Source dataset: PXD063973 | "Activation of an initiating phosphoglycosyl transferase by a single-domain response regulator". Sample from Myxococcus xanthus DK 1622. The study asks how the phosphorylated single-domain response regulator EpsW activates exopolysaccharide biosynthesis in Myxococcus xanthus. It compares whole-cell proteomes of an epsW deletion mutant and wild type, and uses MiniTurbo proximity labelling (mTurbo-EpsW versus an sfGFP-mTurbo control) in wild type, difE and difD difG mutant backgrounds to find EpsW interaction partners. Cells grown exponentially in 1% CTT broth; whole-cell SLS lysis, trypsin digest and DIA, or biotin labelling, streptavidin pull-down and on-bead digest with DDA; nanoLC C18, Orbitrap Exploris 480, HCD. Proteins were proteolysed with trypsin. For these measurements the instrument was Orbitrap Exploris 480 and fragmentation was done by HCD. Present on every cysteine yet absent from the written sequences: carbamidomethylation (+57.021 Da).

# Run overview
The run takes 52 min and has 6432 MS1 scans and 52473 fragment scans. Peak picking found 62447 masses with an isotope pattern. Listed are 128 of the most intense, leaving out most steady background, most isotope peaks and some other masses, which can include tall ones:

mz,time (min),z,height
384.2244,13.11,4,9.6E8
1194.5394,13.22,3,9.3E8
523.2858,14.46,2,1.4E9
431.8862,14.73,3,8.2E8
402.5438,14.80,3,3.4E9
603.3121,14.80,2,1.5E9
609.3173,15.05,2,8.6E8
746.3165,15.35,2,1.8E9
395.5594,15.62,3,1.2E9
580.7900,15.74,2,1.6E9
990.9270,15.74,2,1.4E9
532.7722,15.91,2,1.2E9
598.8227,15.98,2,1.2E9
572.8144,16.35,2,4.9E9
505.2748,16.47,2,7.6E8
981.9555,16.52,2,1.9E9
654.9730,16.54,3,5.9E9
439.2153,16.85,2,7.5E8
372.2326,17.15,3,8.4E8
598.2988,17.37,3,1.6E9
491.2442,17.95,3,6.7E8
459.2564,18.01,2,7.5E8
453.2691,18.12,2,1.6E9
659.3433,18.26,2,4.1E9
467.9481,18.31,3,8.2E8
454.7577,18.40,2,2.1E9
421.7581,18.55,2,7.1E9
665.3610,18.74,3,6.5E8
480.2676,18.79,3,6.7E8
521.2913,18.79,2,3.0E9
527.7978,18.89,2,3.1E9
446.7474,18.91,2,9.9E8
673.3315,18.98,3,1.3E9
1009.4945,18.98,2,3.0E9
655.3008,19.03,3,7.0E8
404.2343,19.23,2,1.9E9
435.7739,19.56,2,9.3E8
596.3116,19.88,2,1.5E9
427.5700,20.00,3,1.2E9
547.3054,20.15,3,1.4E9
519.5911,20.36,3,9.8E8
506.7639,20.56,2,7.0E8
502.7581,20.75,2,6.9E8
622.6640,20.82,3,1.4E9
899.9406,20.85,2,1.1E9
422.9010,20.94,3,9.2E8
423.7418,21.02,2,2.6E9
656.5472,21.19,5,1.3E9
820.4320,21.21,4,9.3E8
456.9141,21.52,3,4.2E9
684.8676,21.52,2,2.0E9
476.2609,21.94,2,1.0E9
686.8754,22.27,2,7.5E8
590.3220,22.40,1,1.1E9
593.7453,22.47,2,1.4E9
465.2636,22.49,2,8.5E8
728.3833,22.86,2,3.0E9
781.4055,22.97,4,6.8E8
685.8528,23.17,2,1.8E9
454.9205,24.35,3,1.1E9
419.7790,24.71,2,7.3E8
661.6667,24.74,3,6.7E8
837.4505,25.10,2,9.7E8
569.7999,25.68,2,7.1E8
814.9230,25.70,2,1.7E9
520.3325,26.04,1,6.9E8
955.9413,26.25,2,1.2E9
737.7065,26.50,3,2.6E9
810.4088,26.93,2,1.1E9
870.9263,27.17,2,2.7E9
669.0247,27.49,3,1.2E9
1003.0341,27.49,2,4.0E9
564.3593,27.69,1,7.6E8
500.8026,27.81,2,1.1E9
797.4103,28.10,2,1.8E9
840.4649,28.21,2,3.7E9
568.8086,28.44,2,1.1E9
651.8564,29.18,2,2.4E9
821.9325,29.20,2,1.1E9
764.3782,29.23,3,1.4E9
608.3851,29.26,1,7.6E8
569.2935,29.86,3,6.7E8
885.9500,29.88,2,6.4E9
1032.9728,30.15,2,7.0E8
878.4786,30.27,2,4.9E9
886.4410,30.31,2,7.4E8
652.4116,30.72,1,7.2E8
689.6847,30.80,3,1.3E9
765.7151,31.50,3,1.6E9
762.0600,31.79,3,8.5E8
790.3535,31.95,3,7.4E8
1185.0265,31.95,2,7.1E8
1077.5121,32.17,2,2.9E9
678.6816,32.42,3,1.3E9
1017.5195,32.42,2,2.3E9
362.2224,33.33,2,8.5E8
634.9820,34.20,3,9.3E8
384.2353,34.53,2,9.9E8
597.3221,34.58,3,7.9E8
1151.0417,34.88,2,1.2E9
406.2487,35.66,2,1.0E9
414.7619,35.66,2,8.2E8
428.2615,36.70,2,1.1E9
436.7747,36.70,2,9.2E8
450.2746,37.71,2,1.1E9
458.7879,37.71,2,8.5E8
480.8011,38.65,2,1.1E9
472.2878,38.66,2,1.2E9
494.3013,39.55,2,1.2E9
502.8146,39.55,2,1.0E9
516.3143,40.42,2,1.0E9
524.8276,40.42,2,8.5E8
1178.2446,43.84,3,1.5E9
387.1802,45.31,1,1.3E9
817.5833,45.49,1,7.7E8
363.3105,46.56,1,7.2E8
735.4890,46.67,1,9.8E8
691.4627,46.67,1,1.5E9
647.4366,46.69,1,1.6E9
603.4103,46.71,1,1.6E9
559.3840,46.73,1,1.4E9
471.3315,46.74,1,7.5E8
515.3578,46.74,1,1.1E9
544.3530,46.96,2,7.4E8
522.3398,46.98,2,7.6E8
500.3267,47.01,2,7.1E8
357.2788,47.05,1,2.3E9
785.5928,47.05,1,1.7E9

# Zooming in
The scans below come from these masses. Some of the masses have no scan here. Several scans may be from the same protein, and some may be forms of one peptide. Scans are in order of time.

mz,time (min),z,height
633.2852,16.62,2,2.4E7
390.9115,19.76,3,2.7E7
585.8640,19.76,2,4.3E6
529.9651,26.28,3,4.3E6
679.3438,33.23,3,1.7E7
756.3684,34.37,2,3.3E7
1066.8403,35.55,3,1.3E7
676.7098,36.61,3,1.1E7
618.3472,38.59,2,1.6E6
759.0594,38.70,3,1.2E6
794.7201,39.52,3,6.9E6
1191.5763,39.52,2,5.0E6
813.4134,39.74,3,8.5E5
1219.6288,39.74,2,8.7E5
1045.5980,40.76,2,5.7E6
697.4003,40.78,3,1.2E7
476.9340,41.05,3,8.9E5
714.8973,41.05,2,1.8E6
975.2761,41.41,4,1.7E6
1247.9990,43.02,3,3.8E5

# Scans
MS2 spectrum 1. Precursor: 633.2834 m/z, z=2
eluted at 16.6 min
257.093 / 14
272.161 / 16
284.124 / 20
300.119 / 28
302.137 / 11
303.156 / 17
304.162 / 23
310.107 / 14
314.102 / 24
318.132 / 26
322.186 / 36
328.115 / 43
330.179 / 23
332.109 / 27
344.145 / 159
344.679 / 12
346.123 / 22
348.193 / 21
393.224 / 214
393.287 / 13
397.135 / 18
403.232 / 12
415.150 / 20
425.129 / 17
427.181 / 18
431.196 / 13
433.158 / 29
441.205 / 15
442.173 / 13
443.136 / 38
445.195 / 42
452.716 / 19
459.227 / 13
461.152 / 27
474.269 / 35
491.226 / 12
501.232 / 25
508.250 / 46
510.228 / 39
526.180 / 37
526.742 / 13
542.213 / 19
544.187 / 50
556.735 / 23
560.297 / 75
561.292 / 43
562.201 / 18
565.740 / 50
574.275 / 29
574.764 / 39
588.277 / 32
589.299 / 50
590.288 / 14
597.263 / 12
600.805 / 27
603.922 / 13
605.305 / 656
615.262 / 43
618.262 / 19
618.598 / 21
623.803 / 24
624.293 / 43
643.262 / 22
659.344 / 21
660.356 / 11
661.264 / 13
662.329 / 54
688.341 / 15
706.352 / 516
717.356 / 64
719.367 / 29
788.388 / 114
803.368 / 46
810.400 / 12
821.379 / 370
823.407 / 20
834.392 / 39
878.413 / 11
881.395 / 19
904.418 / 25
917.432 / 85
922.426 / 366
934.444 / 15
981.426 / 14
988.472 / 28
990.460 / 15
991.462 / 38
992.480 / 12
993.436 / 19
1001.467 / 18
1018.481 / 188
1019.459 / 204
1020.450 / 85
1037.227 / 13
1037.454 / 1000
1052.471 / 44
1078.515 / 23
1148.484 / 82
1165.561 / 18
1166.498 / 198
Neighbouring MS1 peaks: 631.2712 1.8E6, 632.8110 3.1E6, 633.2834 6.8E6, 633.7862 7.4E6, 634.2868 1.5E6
Peaks accounted for: 322.19 [y2 +FR] | 393.22 [y3 +A] | 508.25 [y4 +D] | 605.31 [y5 +P] | 303.16 [y5^2+] | 706.35 [y6 +T] | 821.38 [y7 +D] | 922.43 [y8 +T] | 1037.45 [y9 +D] | 1166.50 [y10 +E] | 344.15 [b3 +VED] | 445.20 [b4 +T] | 661.26 [b6 +DT] | 491.23 [y4-NH3] | 588.28 [y5-NH3] | 688.34 [y6-H2O] | 803.37 [y7-H2O] | 904.42 [y8-H2O] | 452.72 [y8-H2O^2+] | 510.23 [y9-H2O^2+] | 1148.48 [y10-H2O] | 427.18 [b4-H2O] | 542.21 [b5-H2O] | 643.26 [b6-H2O] | 284.12 [internal-PDA] | 300.12 [internal-TDT-H2O] | 318.13 [internal-TDT] | 328.12 [internal-EDT-H2O] | 332.11 [internal-DTD] | 346.12 [internal-EDT] | 433.16 [internal-DTDT] | 461.15 [internal-EDTD]
Peptide call: VEDTDTPDAFR (near certain)
Probable co-eluting peptide: VFTEAQDAVER, 2+, precursor 632.81. Ions: 304.16 [y2] | 348.19 [b3] | 403.23 [y3] | 474.27 [y4] | 717.36 [y6] | 788.39 [y7] | 917.43 [y8] | 1018.48 [y9]

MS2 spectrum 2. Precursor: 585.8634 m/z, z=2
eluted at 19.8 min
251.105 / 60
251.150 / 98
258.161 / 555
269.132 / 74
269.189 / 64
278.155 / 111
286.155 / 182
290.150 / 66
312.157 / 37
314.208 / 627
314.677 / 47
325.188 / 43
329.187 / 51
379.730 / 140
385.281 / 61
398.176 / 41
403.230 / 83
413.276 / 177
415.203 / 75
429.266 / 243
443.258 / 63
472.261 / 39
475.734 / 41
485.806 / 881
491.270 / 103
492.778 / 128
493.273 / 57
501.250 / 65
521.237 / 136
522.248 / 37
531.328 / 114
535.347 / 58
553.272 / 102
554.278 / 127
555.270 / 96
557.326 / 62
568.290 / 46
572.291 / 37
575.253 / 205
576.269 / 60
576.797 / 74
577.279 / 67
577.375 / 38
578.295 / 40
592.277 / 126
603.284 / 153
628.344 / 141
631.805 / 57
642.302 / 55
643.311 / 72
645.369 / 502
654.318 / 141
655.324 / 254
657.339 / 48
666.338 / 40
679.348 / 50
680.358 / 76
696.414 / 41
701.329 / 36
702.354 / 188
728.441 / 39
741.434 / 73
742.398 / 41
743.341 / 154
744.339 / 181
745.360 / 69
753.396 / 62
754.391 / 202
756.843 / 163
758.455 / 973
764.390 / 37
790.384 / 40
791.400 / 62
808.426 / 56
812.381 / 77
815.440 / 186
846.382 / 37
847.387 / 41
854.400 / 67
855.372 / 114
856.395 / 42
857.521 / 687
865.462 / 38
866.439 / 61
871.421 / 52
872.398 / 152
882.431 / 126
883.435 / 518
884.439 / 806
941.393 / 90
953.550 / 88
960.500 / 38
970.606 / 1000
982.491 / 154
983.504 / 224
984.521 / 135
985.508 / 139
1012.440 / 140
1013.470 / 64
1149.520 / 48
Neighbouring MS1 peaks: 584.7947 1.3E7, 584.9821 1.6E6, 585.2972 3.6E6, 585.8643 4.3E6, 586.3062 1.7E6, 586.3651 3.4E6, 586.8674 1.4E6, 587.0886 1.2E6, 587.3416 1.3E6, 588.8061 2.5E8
Peaks accounted for: 290.15 [y2 +DR] | 403.23 [y3 +I] | 531.33 [y4 +K] | 645.37 [y5 +N] | 758.46 [y6 +I] | 379.73 [y6^2+] | 857.52 [y7 +V] | 429.27 [y7^2+] | 970.61 [y8 +L] | 485.81 [y8^2+] | 535.35 [y9^2+ +V] | 314.21 [b3 +TVL] | 413.28 [b4 +V] | 628.34 [y5-NH3] | 314.68 [y5-NH3^2+] | 385.28 [a4]
Peptide call: TVLVINKIDR (near certain)

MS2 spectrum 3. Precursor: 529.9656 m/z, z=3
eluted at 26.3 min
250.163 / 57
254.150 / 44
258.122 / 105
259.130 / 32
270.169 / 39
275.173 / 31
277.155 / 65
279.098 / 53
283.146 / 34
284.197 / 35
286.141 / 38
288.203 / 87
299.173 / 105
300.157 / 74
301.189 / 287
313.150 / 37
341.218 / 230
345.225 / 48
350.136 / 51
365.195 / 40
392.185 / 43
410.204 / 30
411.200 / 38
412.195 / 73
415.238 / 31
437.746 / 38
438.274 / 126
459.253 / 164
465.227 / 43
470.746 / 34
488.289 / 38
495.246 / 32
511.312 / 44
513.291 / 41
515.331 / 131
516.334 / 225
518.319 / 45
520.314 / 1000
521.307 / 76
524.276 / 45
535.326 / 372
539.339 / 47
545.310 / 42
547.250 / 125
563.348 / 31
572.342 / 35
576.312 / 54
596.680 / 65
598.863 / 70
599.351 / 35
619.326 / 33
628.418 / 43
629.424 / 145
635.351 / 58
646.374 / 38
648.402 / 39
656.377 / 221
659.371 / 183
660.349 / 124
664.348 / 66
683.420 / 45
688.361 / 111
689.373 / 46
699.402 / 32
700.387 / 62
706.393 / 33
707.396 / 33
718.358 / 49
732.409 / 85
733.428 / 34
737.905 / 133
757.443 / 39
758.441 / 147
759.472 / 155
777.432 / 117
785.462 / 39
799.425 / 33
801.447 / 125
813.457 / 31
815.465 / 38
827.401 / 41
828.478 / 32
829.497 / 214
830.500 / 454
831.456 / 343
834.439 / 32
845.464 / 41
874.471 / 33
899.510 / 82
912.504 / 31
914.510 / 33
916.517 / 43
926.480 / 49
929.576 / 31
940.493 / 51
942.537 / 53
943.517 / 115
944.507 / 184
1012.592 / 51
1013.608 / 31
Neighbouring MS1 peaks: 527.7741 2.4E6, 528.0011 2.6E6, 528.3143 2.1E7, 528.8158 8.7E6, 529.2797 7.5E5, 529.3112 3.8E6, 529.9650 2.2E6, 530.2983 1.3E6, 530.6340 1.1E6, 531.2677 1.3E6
Peaks accounted for: 341.22 [y3 +PPK] | 438.27 [y4 +P] | 535.33 [y5 +P] | 648.40 [y6 +I] | 785.46 [y7 +H] | 899.51 [y8 +N] | 1012.59 [y9 +I] | 563.35 [y10^2+ +I] | 598.86 [y11^2+ +A] | 656.38 [y12^2+ +D] | 737.91 [y13^2+ +Y] | 277.16 [b2 +LY] | 392.19 [b3 +D] | 576.31 [b5 +AI] | 940.49 [b8 +INH] | 470.75 [b8^2+] | 664.35 [b12-NH3^2+]
Peptide call: LYDAIINHIPPPPK (near certain)

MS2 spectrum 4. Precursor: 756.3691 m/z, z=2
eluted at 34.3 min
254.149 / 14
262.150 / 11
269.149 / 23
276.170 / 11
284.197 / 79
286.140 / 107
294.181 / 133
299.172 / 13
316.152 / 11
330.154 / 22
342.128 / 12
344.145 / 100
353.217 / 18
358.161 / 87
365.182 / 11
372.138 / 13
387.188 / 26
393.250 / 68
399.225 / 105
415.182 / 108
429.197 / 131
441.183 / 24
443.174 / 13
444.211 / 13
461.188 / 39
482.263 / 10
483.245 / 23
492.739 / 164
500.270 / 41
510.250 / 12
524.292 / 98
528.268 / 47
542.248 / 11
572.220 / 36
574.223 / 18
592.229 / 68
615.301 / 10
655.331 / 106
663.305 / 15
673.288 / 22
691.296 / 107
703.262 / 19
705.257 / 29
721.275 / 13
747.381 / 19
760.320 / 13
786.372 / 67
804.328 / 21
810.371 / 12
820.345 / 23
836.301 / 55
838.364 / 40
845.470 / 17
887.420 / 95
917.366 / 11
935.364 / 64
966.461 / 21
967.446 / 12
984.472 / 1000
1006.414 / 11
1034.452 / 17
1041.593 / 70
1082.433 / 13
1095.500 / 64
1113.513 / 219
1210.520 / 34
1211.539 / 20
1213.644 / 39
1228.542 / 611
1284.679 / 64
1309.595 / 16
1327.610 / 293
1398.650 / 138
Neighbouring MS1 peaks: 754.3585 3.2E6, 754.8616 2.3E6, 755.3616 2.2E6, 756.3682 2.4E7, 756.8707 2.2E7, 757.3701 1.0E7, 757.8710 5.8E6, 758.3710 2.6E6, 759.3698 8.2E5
Peaks accounted for: 294.18 [y2 +FK] | 393.25 [y3 +V] | 524.29 [y4 +M] | 655.33 [y5 +M] | 786.37 [y6 +M] | 887.42 [y7 +T] | 444.21 [y7^2+] | 984.47 [y8 +P] | 492.74 [y8^2+] | 1113.51 [y9 +E] | 1228.54 [y10 +D] | 1327.61 [y11 +V] | 1398.65 [y12 +A] | 284.20 [b3 +IAV] | 399.23 [b4 +D] | 528.27 [b5 +E] | 276.17 [y2-H2O] | 966.46 [y8-H2O] | 967.45 [y8-NH3] | 1095.50 [y9-H2O] | 1210.52 [y10-H2O] | 1309.60 [y11-H2O] | 500.27 [a5] | 286.14 [internal-AVD] | 342.13 [internal-DEP] | 344.15 [internal-VDE] | 415.18 [internal-AVDE] | 443.17 [internal-DEPT] | 461.19 [internal-PTMM] | 592.23 [internal-PTMMM] | 691.30 [internal-PTMMMV]
Peptide call: IAVDEPTMMMVFK (near certain)

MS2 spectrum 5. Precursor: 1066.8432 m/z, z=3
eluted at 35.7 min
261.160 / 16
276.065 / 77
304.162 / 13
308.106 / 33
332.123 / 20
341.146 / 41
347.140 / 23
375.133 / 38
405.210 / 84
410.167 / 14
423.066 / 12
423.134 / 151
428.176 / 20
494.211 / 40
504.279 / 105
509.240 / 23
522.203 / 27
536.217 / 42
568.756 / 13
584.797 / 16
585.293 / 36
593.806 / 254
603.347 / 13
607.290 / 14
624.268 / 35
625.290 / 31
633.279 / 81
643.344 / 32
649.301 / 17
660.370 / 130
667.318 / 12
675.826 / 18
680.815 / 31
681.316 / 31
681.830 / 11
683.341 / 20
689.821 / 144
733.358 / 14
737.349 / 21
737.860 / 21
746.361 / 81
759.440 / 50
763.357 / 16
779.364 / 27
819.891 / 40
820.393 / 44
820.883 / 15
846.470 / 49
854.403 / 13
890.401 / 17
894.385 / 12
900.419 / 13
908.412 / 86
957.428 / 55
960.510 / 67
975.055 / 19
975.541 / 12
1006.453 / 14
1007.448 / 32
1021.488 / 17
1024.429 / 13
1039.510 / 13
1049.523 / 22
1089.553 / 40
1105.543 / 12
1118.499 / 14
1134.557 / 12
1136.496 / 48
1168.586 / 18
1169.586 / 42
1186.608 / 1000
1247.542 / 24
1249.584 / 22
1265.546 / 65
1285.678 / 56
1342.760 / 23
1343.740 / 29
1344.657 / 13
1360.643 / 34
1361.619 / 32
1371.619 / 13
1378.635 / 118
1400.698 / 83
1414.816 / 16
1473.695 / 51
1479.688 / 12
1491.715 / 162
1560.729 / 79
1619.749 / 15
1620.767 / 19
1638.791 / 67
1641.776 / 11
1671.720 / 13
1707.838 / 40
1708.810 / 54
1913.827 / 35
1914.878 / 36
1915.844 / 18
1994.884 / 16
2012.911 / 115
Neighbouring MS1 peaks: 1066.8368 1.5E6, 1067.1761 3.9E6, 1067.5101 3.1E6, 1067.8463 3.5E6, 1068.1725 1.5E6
Peaks accounted for: 304.16 [y2 +ER] | 405.21 [y3 +T] | 504.28 [y4 +V] | 603.35 [y5 +V] | 660.37 [y6 +G] | 759.44 [y7 +V] | 846.47 [y8 +S] | 960.51 [y9 +N] | 1089.55 [y10 +E] | 1186.61 [y11 +P] | 593.81 [y11^2+] | 1285.68 [y12 +V] | 643.34 [y12^2+] | 1400.70 [y13 +D] | 1560.73 [y14 +C] | 854.40 [y15^2+ +F] | 779.36 [b7] | 908.41 [b8 +E] | 1136.50 [b10 +PM] | 568.76 [b10^2+] | 1265.55 [b11 +E] | 633.28 [b11^2+] | 1378.64 [b12 +L] | 689.82 [b12^2+] | 1491.72 [b13 +L] | 746.36 [b13^2+] | 1638.79 [b14 +F] | 819.89 [b14^2+] | 1913.83 [b16 +CD] | 957.43 [b16^2+] | 2012.91 [b17 +V] | 1168.59 [y11-H2O] | 1169.59 [y11-NH3] | 584.80 [y11-H2O^2+] | 585.29 [y11-NH3^2+] | 625.29 [b6-NH3] | 890.40 [b8-H2O] | 1118.50 [b10-H2O] | 1247.54 [b11-H2O] | 624.27 [b11-H2O^2+] | 1361.62 [b12-NH3] | 680.82 [b12-H2O^2+] | 1473.70 [b13-H2O] | 737.35 [b13-H2O^2+] | 1620.77 [b14-H2O] | 1994.88 [b17-H2O] | 261.16 [internal-LF] | 276.07 [internal-CD] | 308.11 [internal-FC] | 341.15 [internal-PEN] | 375.13 [internal-CDV] | 423.13 [internal-FCD] | 428.18 [internal-PENS] | 522.20 [internal-FCDV] | 536.22 [internal-LFCD] | 681.32 [b12-H2O^2+ iso1] | 820.39 [b14^2+ iso1]
Peptide call: EIDGQVHEPMELLFCDVPENSVGVVTER (near certain)

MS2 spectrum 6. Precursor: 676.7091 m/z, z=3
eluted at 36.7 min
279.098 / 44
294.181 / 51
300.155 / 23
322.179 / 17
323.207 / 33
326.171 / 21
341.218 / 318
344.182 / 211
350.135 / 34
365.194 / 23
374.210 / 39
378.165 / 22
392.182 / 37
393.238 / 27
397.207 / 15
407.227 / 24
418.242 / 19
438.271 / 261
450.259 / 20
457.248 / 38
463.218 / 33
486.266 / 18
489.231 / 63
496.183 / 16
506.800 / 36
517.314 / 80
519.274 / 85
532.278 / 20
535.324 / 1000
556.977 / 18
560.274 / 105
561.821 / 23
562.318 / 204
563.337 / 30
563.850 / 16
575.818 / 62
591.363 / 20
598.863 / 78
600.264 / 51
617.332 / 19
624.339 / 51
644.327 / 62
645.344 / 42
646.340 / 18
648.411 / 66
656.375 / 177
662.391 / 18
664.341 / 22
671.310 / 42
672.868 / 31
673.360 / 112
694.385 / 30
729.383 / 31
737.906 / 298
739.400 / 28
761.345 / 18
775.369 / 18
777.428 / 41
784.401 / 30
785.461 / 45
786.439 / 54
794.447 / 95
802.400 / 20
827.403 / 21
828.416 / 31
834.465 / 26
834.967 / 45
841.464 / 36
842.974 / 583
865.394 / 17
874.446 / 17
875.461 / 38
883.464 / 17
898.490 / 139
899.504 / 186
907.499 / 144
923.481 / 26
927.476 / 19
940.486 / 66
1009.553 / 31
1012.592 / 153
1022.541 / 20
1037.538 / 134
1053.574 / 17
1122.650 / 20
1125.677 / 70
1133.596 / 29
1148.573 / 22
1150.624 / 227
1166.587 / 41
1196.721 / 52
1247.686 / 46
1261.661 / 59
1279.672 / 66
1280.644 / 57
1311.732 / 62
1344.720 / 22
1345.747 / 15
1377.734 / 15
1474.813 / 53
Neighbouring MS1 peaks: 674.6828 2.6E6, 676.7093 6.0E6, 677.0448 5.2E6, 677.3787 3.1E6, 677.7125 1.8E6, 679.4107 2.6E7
Relative to scan 3, the neutral mass is about 440.23 Da heavier. Shared peaks include scan 3's y6, y7, y8, y9, y10^2+, y11^2+, y12^2+ and y13^2+.
Peaks accounted for: 341.22 [y3 +PPK] | 438.27 [y4 +P] | 535.32 [y5 +P] | 648.41 [y6 +I] | 785.46 [y7 +H] | 393.24 [y7^2+] | 899.50 [y8 +N] | 450.26 [y8^2+] | 1012.59 [y9 +I] | 506.80 [y9^2+] | 1125.68 [y10 +I] | 563.34 [y10^2+] | 1196.72 [y11 +A] | 598.86 [y11^2+] | 1311.73 [y12 +D] | 656.38 [y12^2+] | 1474.81 [y13 +Y] | 737.91 [y13^2+] | 794.45 [y14^2+ +L] | 842.97 [y15^2+ +P] | 562.32 [y15^3+] | 907.50 [y16^2+ +E] | 344.18 [b3 +TLE] | 323.21 [y3-H2O] | 834.47 [y15-NH3^2+] | 898.49 [y16-H2O^2+] | 326.17 [b3-H2O] | 279.10 [internal-YD] | 300.16 [internal-DAI] | 350.14 [internal-YDA] | 365.19 [internal-INH] | 374.21 [internal-PLY] | 392.18 [internal-LYD] | 463.22 [internal-LYDA] | 489.23 [internal-PLYD] | 560.27 [internal-PLYDA] | 673.36 [internal-PLYDAI] | 834.97 [y15-NH3^2+ iso1]
Peptide call: TLEPLYDAIINHIPPPPK (near certain)

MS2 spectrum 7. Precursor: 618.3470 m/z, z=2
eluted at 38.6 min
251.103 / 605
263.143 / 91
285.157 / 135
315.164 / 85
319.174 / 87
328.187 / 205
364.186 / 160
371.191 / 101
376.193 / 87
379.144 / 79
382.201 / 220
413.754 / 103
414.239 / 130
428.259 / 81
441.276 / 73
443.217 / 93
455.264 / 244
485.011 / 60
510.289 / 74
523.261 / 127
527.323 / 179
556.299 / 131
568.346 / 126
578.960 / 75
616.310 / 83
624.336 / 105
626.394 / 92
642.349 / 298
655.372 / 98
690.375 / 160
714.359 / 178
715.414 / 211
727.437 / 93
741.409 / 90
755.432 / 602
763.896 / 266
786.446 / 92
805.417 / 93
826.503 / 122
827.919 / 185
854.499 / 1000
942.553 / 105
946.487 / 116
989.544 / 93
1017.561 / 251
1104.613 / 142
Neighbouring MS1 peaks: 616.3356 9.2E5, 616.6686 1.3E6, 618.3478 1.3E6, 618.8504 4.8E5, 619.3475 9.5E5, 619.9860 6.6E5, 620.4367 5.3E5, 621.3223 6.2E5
Peaks accounted for: 382.20 [y3 +YSL] | 315.16 [b3 +AKD] | 414.24 [b4 +V] | 527.32 [b5 +L] | 642.35 [b6 +D] | 755.43 [b7 +L] | 854.50 [b8 +V] | 1017.56 [b9 +Y] | 1104.61 [b10 +S] | 364.19 [y3-H2O] | 510.29 [b5-NH3] | 624.34 [b6-H2O] | 727.44 [a7] | 826.50 [a8] | 251.10 [internal-YS] | 328.19 [internal-DVL] | 441.28 [internal-VLDL] | 443.22 [internal-DVLD]
Peptide call: AKDVLDLVYSL (near certain)

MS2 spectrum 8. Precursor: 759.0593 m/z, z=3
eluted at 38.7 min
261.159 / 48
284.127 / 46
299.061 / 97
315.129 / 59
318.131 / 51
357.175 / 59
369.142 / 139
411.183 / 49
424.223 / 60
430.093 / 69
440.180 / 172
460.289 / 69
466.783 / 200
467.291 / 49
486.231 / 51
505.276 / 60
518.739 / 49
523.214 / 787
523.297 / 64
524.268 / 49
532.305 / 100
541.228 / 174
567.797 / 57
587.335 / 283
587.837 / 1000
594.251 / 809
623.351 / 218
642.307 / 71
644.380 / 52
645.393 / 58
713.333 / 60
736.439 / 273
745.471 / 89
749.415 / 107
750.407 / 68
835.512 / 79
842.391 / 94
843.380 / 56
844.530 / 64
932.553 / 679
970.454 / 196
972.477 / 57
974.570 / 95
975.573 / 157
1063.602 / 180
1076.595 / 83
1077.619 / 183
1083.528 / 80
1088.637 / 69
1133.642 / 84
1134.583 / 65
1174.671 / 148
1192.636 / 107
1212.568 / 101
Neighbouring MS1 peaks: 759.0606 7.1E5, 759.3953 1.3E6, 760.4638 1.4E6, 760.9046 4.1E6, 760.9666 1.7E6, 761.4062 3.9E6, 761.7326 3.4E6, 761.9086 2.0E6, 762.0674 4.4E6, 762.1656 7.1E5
Peaks accounted for: 460.29 [y4] | 623.35 [y5 +Y] | 736.44 [y6 +L] | 835.51 [y7 +V] | 932.55 [y8 +P] | 466.78 [y8^2+] | 1063.60 [y9 +M] | 532.31 [y9^2+] | 1192.64 [y10 +E] | 842.39 [b8] | 970.45 [b9 +Q] | 1083.53 [b10 +L] | 1212.57 [b11 +E] | 523.30 [y9-H2O^2+] | 357.18 [internal-DLGA]
Peptide call: IDLGADEQQLEMPVLYTIAR (very likely)

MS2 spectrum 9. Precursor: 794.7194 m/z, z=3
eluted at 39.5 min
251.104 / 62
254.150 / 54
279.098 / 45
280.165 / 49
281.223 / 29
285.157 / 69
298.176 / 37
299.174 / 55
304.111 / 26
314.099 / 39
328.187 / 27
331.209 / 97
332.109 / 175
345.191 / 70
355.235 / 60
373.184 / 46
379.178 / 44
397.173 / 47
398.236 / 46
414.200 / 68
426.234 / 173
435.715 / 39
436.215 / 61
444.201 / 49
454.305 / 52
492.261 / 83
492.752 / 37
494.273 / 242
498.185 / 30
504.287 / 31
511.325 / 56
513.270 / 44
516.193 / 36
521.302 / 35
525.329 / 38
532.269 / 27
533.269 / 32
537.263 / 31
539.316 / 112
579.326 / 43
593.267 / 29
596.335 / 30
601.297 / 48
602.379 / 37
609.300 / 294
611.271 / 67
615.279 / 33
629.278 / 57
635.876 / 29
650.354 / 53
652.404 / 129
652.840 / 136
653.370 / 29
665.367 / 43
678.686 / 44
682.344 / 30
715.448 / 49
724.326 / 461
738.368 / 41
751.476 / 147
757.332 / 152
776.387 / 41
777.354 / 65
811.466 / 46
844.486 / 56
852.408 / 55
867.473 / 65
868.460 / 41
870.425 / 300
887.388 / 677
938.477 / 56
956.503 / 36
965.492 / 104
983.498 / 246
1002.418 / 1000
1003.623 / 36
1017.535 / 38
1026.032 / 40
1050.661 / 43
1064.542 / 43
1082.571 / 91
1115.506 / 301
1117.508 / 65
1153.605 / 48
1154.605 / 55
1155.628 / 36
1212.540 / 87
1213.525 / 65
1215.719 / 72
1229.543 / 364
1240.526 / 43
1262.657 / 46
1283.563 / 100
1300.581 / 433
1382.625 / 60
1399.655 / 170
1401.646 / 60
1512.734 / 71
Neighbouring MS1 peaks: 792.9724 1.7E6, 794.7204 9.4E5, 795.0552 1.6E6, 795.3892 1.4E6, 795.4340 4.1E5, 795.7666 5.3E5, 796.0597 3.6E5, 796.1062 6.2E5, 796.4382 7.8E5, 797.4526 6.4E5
Peaks accounted for: 331.21 [y3 +VGR] | 494.27 [y4 +Y] | 609.30 [y5 +D] | 724.33 [y6 +D] | 887.39 [y7 +Y] | 444.20 [y7^2+] | 1002.42 [y8 +D] | 1115.51 [y9 +L] | 1229.54 [y10 +N] | 615.28 [y10^2+] | 1300.58 [y11 +A] | 1399.66 [y12 +V] | 1512.73 [y13 +L] | 1026.03 [y18^2+] | 332.11 [b3 +SDE] | 516.19 [b5 +PS] | 629.28 [b6 +L] | 757.33 [b7 +Q] | 870.43 [b8 +L] | 983.50 [b9 +L] | 1082.57 [b10 +V] | 1153.61 [b11 +A] | 1283.56 [y11-NH3] | 1382.63 [y12-NH3] | 314.10 [b3-H2O] | 498.19 [b5-H2O] | 611.27 [b6-H2O] | 852.41 [b8-H2O] | 965.49 [b9-H2O] | 304.11 [a3] | 251.10 [internal-DY-CO] | 279.10 [internal-DY] | 280.17 [internal-PSL-H2O] | 285.16 [internal-VAN] | 298.18 [internal-PSL] | 299.17 [internal-ANL] | 355.24 [internal-LQL] | 414.20 [internal-ANLD] | 426.23 [internal-PSLQ] | 454.31 [internal-QLLV] | 539.32 [internal-PSLQL] | 652.40 [internal-PSLQLL] | 1154.61 [b11 iso1]
Peptide call: SDEPSLQLLVANLDYDDYVGR (near certain)

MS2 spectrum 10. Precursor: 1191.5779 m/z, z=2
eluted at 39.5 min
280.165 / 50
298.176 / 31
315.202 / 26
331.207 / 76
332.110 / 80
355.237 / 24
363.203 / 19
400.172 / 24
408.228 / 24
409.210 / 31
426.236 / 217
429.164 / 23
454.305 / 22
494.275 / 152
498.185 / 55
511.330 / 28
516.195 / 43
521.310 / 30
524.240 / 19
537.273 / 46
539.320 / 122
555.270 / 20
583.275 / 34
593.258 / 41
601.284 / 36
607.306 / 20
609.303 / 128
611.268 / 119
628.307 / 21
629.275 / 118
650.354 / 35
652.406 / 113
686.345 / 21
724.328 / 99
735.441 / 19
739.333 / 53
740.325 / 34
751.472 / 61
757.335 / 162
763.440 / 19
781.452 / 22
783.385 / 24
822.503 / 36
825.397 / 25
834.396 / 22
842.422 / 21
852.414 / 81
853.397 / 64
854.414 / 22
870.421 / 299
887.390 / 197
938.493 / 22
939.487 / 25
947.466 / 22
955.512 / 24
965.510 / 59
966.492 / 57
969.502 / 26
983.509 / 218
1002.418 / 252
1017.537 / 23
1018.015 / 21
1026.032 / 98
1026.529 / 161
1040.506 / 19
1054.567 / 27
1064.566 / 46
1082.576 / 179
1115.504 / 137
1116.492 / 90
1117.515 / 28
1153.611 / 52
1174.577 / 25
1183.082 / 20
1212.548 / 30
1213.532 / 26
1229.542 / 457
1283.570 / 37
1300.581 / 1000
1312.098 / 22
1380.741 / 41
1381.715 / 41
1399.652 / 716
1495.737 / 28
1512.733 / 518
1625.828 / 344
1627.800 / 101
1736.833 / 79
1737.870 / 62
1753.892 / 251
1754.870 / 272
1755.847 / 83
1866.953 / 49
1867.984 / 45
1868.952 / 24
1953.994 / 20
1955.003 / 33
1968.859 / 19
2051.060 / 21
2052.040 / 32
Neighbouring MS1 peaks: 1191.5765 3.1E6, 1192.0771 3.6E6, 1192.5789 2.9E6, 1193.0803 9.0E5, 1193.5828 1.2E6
Same neutral mass as scan 9, at another charge and at about the same time. Shared peaks include scan 9's y7, y8, y9, y10, y11, y12, y13 and y18^2+.
Peaks accounted for: 331.21 [y3 +VGR] | 494.28 [y4 +Y] | 609.30 [y5 +D] | 724.33 [y6 +D] | 887.39 [y7 +Y] | 1002.42 [y8 +D] | 1115.50 [y9 +L] | 1229.54 [y10 +N] | 1300.58 [y11 +A] | 1399.65 [y12 +V] | 1512.73 [y13 +L] | 1625.83 [y14 +L] | 1753.89 [y15 +Q] | 1866.95 [y16 +L] | 1953.99 [y17 +S] | 2051.06 [y18 +P] | 1026.03 [y18^2+] | 332.11 [b3 +SDE] | 429.16 [b4 +P] | 516.20 [b5 +S] | 629.28 [b6 +L] | 757.34 [b7 +Q] | 870.42 [b8 +L] | 983.51 [b9 +L] | 1082.58 [b10 +V] | 1153.61 [b11 +A] | 1380.74 [b13 +NL] | 1283.57 [y11-NH3] | 1736.83 [y15-NH3] | 498.19 [b5-H2O] | 611.27 [b6-H2O] | 739.33 [b7-H2O] | 852.41 [b8-H2O] | 853.40 [b8-NH3] | 965.51 [b9-H2O] | 966.49 [b9-NH3] | 1064.57 [b10-H2O] | 1755.85 [b16-H2O] | 601.28 [a6] | 842.42 [a8] | 955.51 [a9] | 1183.08 [parent-NH3^2+] | 280.17 [internal-PSL-H2O] | 298.18 [internal-PSL] | 355.24 [internal-LQL] | 426.24 [internal-PSLQ] | 454.31 [internal-QLLV] | 539.32 [internal-PSLQL] | 652.41 [internal-PSLQLL] | 1026.53 [y18^2+ iso1] | 1955.00 [y17 iso1]
Peptide call: SDEPSLQLLVANLDYDDYVGR (near certain)

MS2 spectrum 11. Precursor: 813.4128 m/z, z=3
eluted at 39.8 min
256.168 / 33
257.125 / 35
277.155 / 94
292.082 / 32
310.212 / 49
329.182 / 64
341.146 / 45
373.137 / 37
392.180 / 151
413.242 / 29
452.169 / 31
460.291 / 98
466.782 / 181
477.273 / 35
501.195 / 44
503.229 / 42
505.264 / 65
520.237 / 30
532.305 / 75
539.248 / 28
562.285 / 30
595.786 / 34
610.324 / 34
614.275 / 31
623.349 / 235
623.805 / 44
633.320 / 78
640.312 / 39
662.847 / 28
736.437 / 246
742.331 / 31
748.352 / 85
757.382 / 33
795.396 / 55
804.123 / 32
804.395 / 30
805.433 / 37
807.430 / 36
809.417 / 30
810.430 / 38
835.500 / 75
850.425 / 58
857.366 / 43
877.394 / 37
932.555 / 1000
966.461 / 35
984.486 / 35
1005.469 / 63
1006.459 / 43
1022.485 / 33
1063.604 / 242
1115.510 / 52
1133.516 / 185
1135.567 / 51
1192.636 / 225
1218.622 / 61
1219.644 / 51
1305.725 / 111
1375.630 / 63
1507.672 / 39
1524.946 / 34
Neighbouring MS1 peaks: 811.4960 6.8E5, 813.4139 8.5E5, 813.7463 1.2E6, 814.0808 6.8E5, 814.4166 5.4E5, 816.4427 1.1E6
Relative to scan 8, this peptide measures about 163.06 Da heavier. Shared peaks include scan 8's y5, y6, y7, y8, y8^2+, y9, y9^2+ and y10. Shifted by that mass: scan 8's b8 to 1005.47 (b9 here), b9 to 1133.52 (b10 here), b11 to 1375.63 (b12 here).
Peaks accounted for: 460.29 [y4] | 623.35 [y5 +Y] | 736.44 [y6 +L] | 835.50 [y7 +V] | 932.56 [y8 +P] | 466.78 [y8^2+] | 1063.60 [y9 +M] | 532.31 [y9^2+] | 1192.64 [y10 +E] | 1305.73 [y11 +L] | 277.16 [b2 +YI] | 392.18 [b3 +D] | 505.26 [b4 +L] | 562.29 [b5 +G] | 633.32 [b6 +A] | 748.35 [b7 +D] | 877.39 [b8 +E] | 1005.47 [b9 +Q] | 1133.52 [b10 +Q] | 1375.63 [b12 +LE] | 1115.51 [b10-H2O] | 477.27 [a4] | 257.13 [internal-QQ] | 310.21 [internal-PVL] | 373.14 [internal-DEQ] | 501.20 [internal-DEQQ]
Peptide call: YIDLGADEQQLEMPVLYTIAR (near certain)

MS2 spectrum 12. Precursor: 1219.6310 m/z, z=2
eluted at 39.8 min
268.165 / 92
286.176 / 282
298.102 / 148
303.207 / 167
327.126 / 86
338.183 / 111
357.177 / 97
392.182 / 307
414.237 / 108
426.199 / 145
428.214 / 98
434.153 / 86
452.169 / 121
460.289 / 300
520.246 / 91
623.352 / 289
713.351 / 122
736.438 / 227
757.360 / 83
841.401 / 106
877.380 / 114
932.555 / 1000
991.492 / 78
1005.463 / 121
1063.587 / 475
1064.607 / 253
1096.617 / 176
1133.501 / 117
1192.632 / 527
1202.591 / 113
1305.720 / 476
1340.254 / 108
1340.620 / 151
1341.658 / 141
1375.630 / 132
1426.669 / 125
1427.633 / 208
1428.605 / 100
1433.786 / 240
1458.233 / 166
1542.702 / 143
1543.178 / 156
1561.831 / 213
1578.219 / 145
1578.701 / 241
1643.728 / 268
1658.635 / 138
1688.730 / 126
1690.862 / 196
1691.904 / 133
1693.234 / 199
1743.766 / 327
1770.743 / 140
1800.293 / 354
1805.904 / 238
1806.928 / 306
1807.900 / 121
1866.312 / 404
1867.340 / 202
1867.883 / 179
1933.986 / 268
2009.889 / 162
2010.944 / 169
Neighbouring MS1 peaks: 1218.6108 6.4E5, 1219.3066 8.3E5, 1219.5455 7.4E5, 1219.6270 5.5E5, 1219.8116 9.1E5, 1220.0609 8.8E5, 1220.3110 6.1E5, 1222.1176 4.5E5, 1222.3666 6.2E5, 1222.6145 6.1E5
Same neutral mass as scan 11, at another charge and at about the same time. The peaks in common include scan 11's b12, y4, y5, y6, y8, y9, y10 and y11.
Peaks accounted for: 460.29 [y4] | 623.35 [y5 +Y] | 736.44 [y6 +L] | 932.56 [y8 +PV] | 1063.59 [y9 +M] | 1192.63 [y10 +E] | 1305.72 [y11 +L] | 1433.79 [y12 +Q] | 1561.83 [y13 +Q] | 1690.86 [y14 +E] | 1805.90 [y15 +D] | 1933.99 [y17 +GA] | 392.18 [b3 +YID] | 877.38 [b8] | 1005.46 [b9 +Q] | 1133.50 [b10 +Q] | 1375.63 [b12 +LE] | 268.17 [internal-TIA-H2O] | 286.18 [internal-TIA] | 357.18 [internal-DLGA]
Peptide call: YIDLGADEQQLEMPVLYTIAR (very likely)

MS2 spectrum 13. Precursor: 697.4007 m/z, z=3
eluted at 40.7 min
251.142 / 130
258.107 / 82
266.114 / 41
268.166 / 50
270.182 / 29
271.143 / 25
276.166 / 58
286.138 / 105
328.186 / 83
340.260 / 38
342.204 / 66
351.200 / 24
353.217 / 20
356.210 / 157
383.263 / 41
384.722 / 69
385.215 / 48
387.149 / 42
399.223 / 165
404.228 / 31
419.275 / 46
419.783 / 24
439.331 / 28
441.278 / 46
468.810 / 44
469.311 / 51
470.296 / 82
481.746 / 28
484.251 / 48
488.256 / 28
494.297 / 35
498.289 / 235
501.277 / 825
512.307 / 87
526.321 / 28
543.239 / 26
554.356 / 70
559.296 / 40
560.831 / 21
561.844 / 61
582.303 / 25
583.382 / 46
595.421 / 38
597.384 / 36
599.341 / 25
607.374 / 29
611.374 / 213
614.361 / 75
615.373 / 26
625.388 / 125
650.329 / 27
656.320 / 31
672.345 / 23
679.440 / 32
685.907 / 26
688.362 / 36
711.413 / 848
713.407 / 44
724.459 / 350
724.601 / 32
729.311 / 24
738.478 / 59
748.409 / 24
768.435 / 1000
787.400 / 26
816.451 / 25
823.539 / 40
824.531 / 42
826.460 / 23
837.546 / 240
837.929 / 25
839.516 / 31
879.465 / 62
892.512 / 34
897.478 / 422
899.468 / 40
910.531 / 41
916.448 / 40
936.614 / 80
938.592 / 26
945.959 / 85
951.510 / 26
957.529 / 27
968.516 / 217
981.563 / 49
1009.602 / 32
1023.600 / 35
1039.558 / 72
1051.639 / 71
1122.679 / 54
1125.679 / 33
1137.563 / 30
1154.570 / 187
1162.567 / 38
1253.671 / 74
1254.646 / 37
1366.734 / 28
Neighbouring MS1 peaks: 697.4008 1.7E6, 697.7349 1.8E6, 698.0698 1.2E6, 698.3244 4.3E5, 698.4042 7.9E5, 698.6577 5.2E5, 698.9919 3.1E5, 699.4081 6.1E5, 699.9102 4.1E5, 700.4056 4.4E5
Peaks accounted for: 276.17 [y2 +TR] | 404.23 [y3 +Q] | 501.28 [y4 +P] | 251.14 [y4^2+] | 614.36 [y5 +L] | 711.41 [y6 +P] | 356.21 [y6^2+] | 768.44 [y7 +G] | 384.72 [y7^2+] | 897.48 [y8 +E] | 968.52 [y9 +A] | 1039.56 [y10 +A] | 1154.57 [y11 +D] | 1366.73 [y13 +LV] | 342.20 [b3 +LVE] | 399.22 [b4 +G] | 498.29 [b5 +V] | 611.37 [b6 +I] | 724.46 [b7 +L] | 837.55 [b8 +L] | 936.61 [b9 +V] | 1051.64 [b10 +D] | 1122.68 [b11 +A] | 484.25 [y4-NH3] | 879.47 [y8-H2O] | 1137.56 [y11-NH3] | 470.30 [a5] | 583.38 [a6] | 258.11 [internal-DAA] | 268.17 [internal-GPL] | 270.18 [internal-GVI] | 286.14 [internal-VEG] | 328.19 [internal-LVD] | 340.26 [internal-ILL] | 383.26 [internal-GVIL] | 387.15 [internal-DAAE]
Peptide call: LVEGVILLVDAAEGPLPQTR (near certain)
Probable co-eluting peptide: SDSEDLFHFVEDIANQAR, 3+, precursor 698.32. Ions: 488.26 [y4] | 559.30 [y5] | 787.40 [y7] | 916.45 [y8]

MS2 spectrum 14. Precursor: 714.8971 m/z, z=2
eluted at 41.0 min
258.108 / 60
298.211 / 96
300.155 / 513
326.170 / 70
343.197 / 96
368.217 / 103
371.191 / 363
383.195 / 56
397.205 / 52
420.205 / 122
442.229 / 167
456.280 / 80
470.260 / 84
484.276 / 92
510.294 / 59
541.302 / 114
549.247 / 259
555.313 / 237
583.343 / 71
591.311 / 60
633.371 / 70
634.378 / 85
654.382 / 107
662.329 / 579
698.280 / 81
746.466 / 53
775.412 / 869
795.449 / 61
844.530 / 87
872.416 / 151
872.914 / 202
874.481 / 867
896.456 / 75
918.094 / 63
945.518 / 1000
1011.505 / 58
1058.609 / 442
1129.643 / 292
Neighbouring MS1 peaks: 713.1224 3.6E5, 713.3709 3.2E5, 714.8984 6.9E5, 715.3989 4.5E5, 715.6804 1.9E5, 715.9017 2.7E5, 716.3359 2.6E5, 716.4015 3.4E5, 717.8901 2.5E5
Peaks accounted for: 420.21 [y3 +NMR] | 549.25 [y4 +E] | 662.33 [y5 +I] | 775.41 [y6 +I] | 874.48 [y7 +V] | 945.52 [y8 +A] | 1058.61 [y9 +L] | 1129.64 [y10 +A] | 300.16 [b3 +GEL] | 371.19 [b4 +A] | 484.28 [b5 +L] | 555.31 [b6 +A] | 654.38 [b7 +V] | 343.20 [a4] | 456.28 [a5] | 298.21 [internal-LAL] | 470.26 [internal-IIEN]
Peptide call: GELALAVIIENMR (near certain)

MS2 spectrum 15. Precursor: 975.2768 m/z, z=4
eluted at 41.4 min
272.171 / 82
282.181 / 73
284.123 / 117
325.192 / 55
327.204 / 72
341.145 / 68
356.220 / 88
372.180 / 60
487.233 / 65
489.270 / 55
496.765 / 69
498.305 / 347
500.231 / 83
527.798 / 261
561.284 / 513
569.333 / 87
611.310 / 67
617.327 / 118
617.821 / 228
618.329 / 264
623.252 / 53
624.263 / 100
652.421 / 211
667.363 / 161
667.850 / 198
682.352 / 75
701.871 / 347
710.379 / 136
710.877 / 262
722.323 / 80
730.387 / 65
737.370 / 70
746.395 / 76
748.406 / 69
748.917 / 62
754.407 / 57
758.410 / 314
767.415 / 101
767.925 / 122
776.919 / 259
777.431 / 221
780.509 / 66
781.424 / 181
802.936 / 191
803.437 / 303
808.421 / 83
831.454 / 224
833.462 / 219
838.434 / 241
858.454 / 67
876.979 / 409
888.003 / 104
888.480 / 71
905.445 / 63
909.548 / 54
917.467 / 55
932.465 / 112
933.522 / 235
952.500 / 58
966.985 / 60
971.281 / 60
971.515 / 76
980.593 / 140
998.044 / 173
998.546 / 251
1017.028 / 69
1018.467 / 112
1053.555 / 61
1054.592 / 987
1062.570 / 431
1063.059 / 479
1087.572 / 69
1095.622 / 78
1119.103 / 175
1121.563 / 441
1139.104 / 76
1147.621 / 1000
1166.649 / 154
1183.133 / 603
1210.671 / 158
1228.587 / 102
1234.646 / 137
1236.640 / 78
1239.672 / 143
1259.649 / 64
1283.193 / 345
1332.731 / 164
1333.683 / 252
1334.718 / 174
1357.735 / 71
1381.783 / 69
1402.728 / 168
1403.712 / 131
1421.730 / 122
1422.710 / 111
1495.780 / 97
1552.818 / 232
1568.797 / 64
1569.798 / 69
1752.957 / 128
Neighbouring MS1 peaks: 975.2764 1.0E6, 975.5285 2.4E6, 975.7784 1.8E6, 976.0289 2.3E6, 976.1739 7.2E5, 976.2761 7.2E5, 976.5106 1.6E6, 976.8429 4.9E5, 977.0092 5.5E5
Peaks accounted for: 272.17 [y2 +PR] | 652.42 [y6] | 780.51 [y7 +K] | 909.55 [y8 +E] | 980.59 [y9 +A] | 1095.62 [y10 +D] | 1166.65 [y11 +A] | 748.41 [y14^2+ +DTI] | 1552.82 [y15 +G] | 776.92 [y15^2+] | 833.46 [y16^2+ +I] | 1752.96 [y17 +S] | 876.98 [y17^2+] | 933.52 [y18^2+ +I] | 998.04 [y19^2+ +E] | 1062.57 [y20^2+ +E] | 1119.10 [y21^2+ +I] | 746.40 [y21^3+] | 1147.62 [y22^2+ +G] | 1183.13 [y23^2+ +A] | 1239.67 [y24^2+ +I] | 1283.19 [y25^2+ +S] | 1332.73 [y26^2+ +V] | 498.31 [b4] | 710.38 [b6 +PD] | 781.42 [b7 +A] | 838.43 [b8 +G] | 496.77 [b10^2+ +PG] | 1121.56 [b11 +E] | 561.28 [b11^2+] | 1234.65 [b12 +I] | 617.82 [b12^2+] | 667.36 [b13^2+ +V] | 710.88 [b14^2+ +S] | 767.42 [b15^2+ +I] | 802.94 [b16^2+ +A] | 831.45 [b17^2+ +G] | 888.00 [b18^2+ +I] | 952.50 [b19^2+ +E] | 1017.03 [b20^2+ +E] | 1259.65 [b25^2+] | 767.93 [y15-H2O^2+] | 1053.56 [y20-H2O^2+] | 1139.10 [y22-NH3^2+] | 917.47 [b9-H2O] | 1402.73 [b14-H2O] | 1403.71 [b14-NH3] | 701.87 [b14-H2O^2+] | 758.41 [b15-H2O^2+] | 1357.74 [b27-H2O^2+] | 282.18 [internal-ALP] | 284.12 [internal-PDA] | 341.15 [internal-PDAG] | 618.33 [b12^2+ iso1] | 803.44 [b16^2+ iso1] | 998.55 [y19^2+ iso1]
Peptide call: RVEIPDAGPGEIVSIAGIEEISIGDTIADAEKPVALPR (near certain)

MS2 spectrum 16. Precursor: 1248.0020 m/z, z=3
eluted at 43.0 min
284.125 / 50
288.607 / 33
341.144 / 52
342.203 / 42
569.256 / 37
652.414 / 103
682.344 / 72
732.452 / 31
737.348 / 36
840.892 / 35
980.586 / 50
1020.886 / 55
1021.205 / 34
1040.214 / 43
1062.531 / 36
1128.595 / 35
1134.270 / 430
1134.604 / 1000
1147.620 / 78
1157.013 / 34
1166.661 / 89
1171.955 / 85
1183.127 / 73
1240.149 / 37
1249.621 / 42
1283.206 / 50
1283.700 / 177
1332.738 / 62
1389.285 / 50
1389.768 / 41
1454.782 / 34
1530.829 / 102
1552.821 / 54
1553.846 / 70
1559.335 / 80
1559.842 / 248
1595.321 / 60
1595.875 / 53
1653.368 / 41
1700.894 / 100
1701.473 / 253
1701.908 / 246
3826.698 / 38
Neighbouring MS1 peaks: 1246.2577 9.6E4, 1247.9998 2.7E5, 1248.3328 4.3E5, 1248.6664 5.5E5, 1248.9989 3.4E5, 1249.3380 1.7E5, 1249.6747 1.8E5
Relative to scan 15, the neutral mass is about 156.09 Da lighter. The peaks in common include that scan's y6, y9, y11, y15, y22^2+, y23^2+, y25^2+ and y26^2+. Moved by the same mass: that scan's b4 to 342.20 (b3 here), b8 to 682.34 (b7 here).
Peaks accounted for: 652.41 [y6] | 980.59 [y9 +AEK] | 1166.66 [y11 +AD] | 1552.82 [y15] | 1147.62 [y22^2+] | 1183.13 [y23^2+ +A] | 1283.21 [y25^2+ +SI] | 1332.74 [y26^2+ +V] | 1389.29 [y27^2+ +I] | 1530.83 [y30^2+ +PGE] | 1559.34 [y31^2+ +G] | 1700.89 [y34^2+ +PDA] | 1134.27 [y34^3+] | 1171.96 [y35^3+ +I] | 342.20 [b3 +VEI] | 682.34 [b7] | 284.13 [internal-PDA] | 341.14 [internal-PDAG] | 1134.60 [y34^3+ iso1] | 1559.84 [y31^2+ iso1]
Peptide call: VEIPDAGPGEIVSIAGIEEISIGDTIADAEKPVALPR (very likely)

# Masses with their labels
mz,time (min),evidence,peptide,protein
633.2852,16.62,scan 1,VEDTDTPDAFR,typA
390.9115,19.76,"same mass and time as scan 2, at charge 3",TVLVINKIDR,typA
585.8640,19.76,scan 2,TVLVINKIDR,typA
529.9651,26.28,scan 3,LYDAIINHIPPPPK,typA
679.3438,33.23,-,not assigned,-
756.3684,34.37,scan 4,IAVDEPTMMMVFK,typA
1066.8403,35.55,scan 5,EIDGQVHEPMELLFCDVPENSVGVVTER,typA
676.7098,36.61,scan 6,TLEPLYDAIINHIPPPPK,typA
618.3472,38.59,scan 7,AKDVLDLVYSL,typA
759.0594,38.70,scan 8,IDLGADEQQLEMPVLYTIAR,typA
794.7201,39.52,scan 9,SDEPSLQLLVANLDYDDYVGR,typA
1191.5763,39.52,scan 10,SDEPSLQLLVANLDYDDYVGR,typA
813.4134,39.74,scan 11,YIDLGADEQQLEMPVLYTIAR,typA
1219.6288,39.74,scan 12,YIDLGADEQQLEMPVLYTIAR,typA
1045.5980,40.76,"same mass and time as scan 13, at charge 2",LVEGVILLVDAAEGPLPQTR,typA
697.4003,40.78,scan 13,LVEGVILLVDAAEGPLPQTR,typA
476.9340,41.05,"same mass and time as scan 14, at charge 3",GELALAVIIENMR,typA
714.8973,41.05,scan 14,GELALAVIIENMR,typA
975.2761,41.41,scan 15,RVEIPDAGPGEIVSIAGIEEISIGDTIADAEKPVALPR,typA
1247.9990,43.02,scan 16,VEIPDAGPGEIVSIAGIEEISIGDTIADAEKPVALPR,typA

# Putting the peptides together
- Scans 1, 2, 3, 4, 5, 6, 7, 8, 9, 10, 11, 12, 13, 14, 15 and 16: 14 peptides of Large ribosomal subunit assembly factor BipA (typA, Q1D6Z7). These scans cover residues 93-112, 125-134, 139-170, 184-222, 264-314, 349-359, 364-376 and 393-420 of its 615 residues.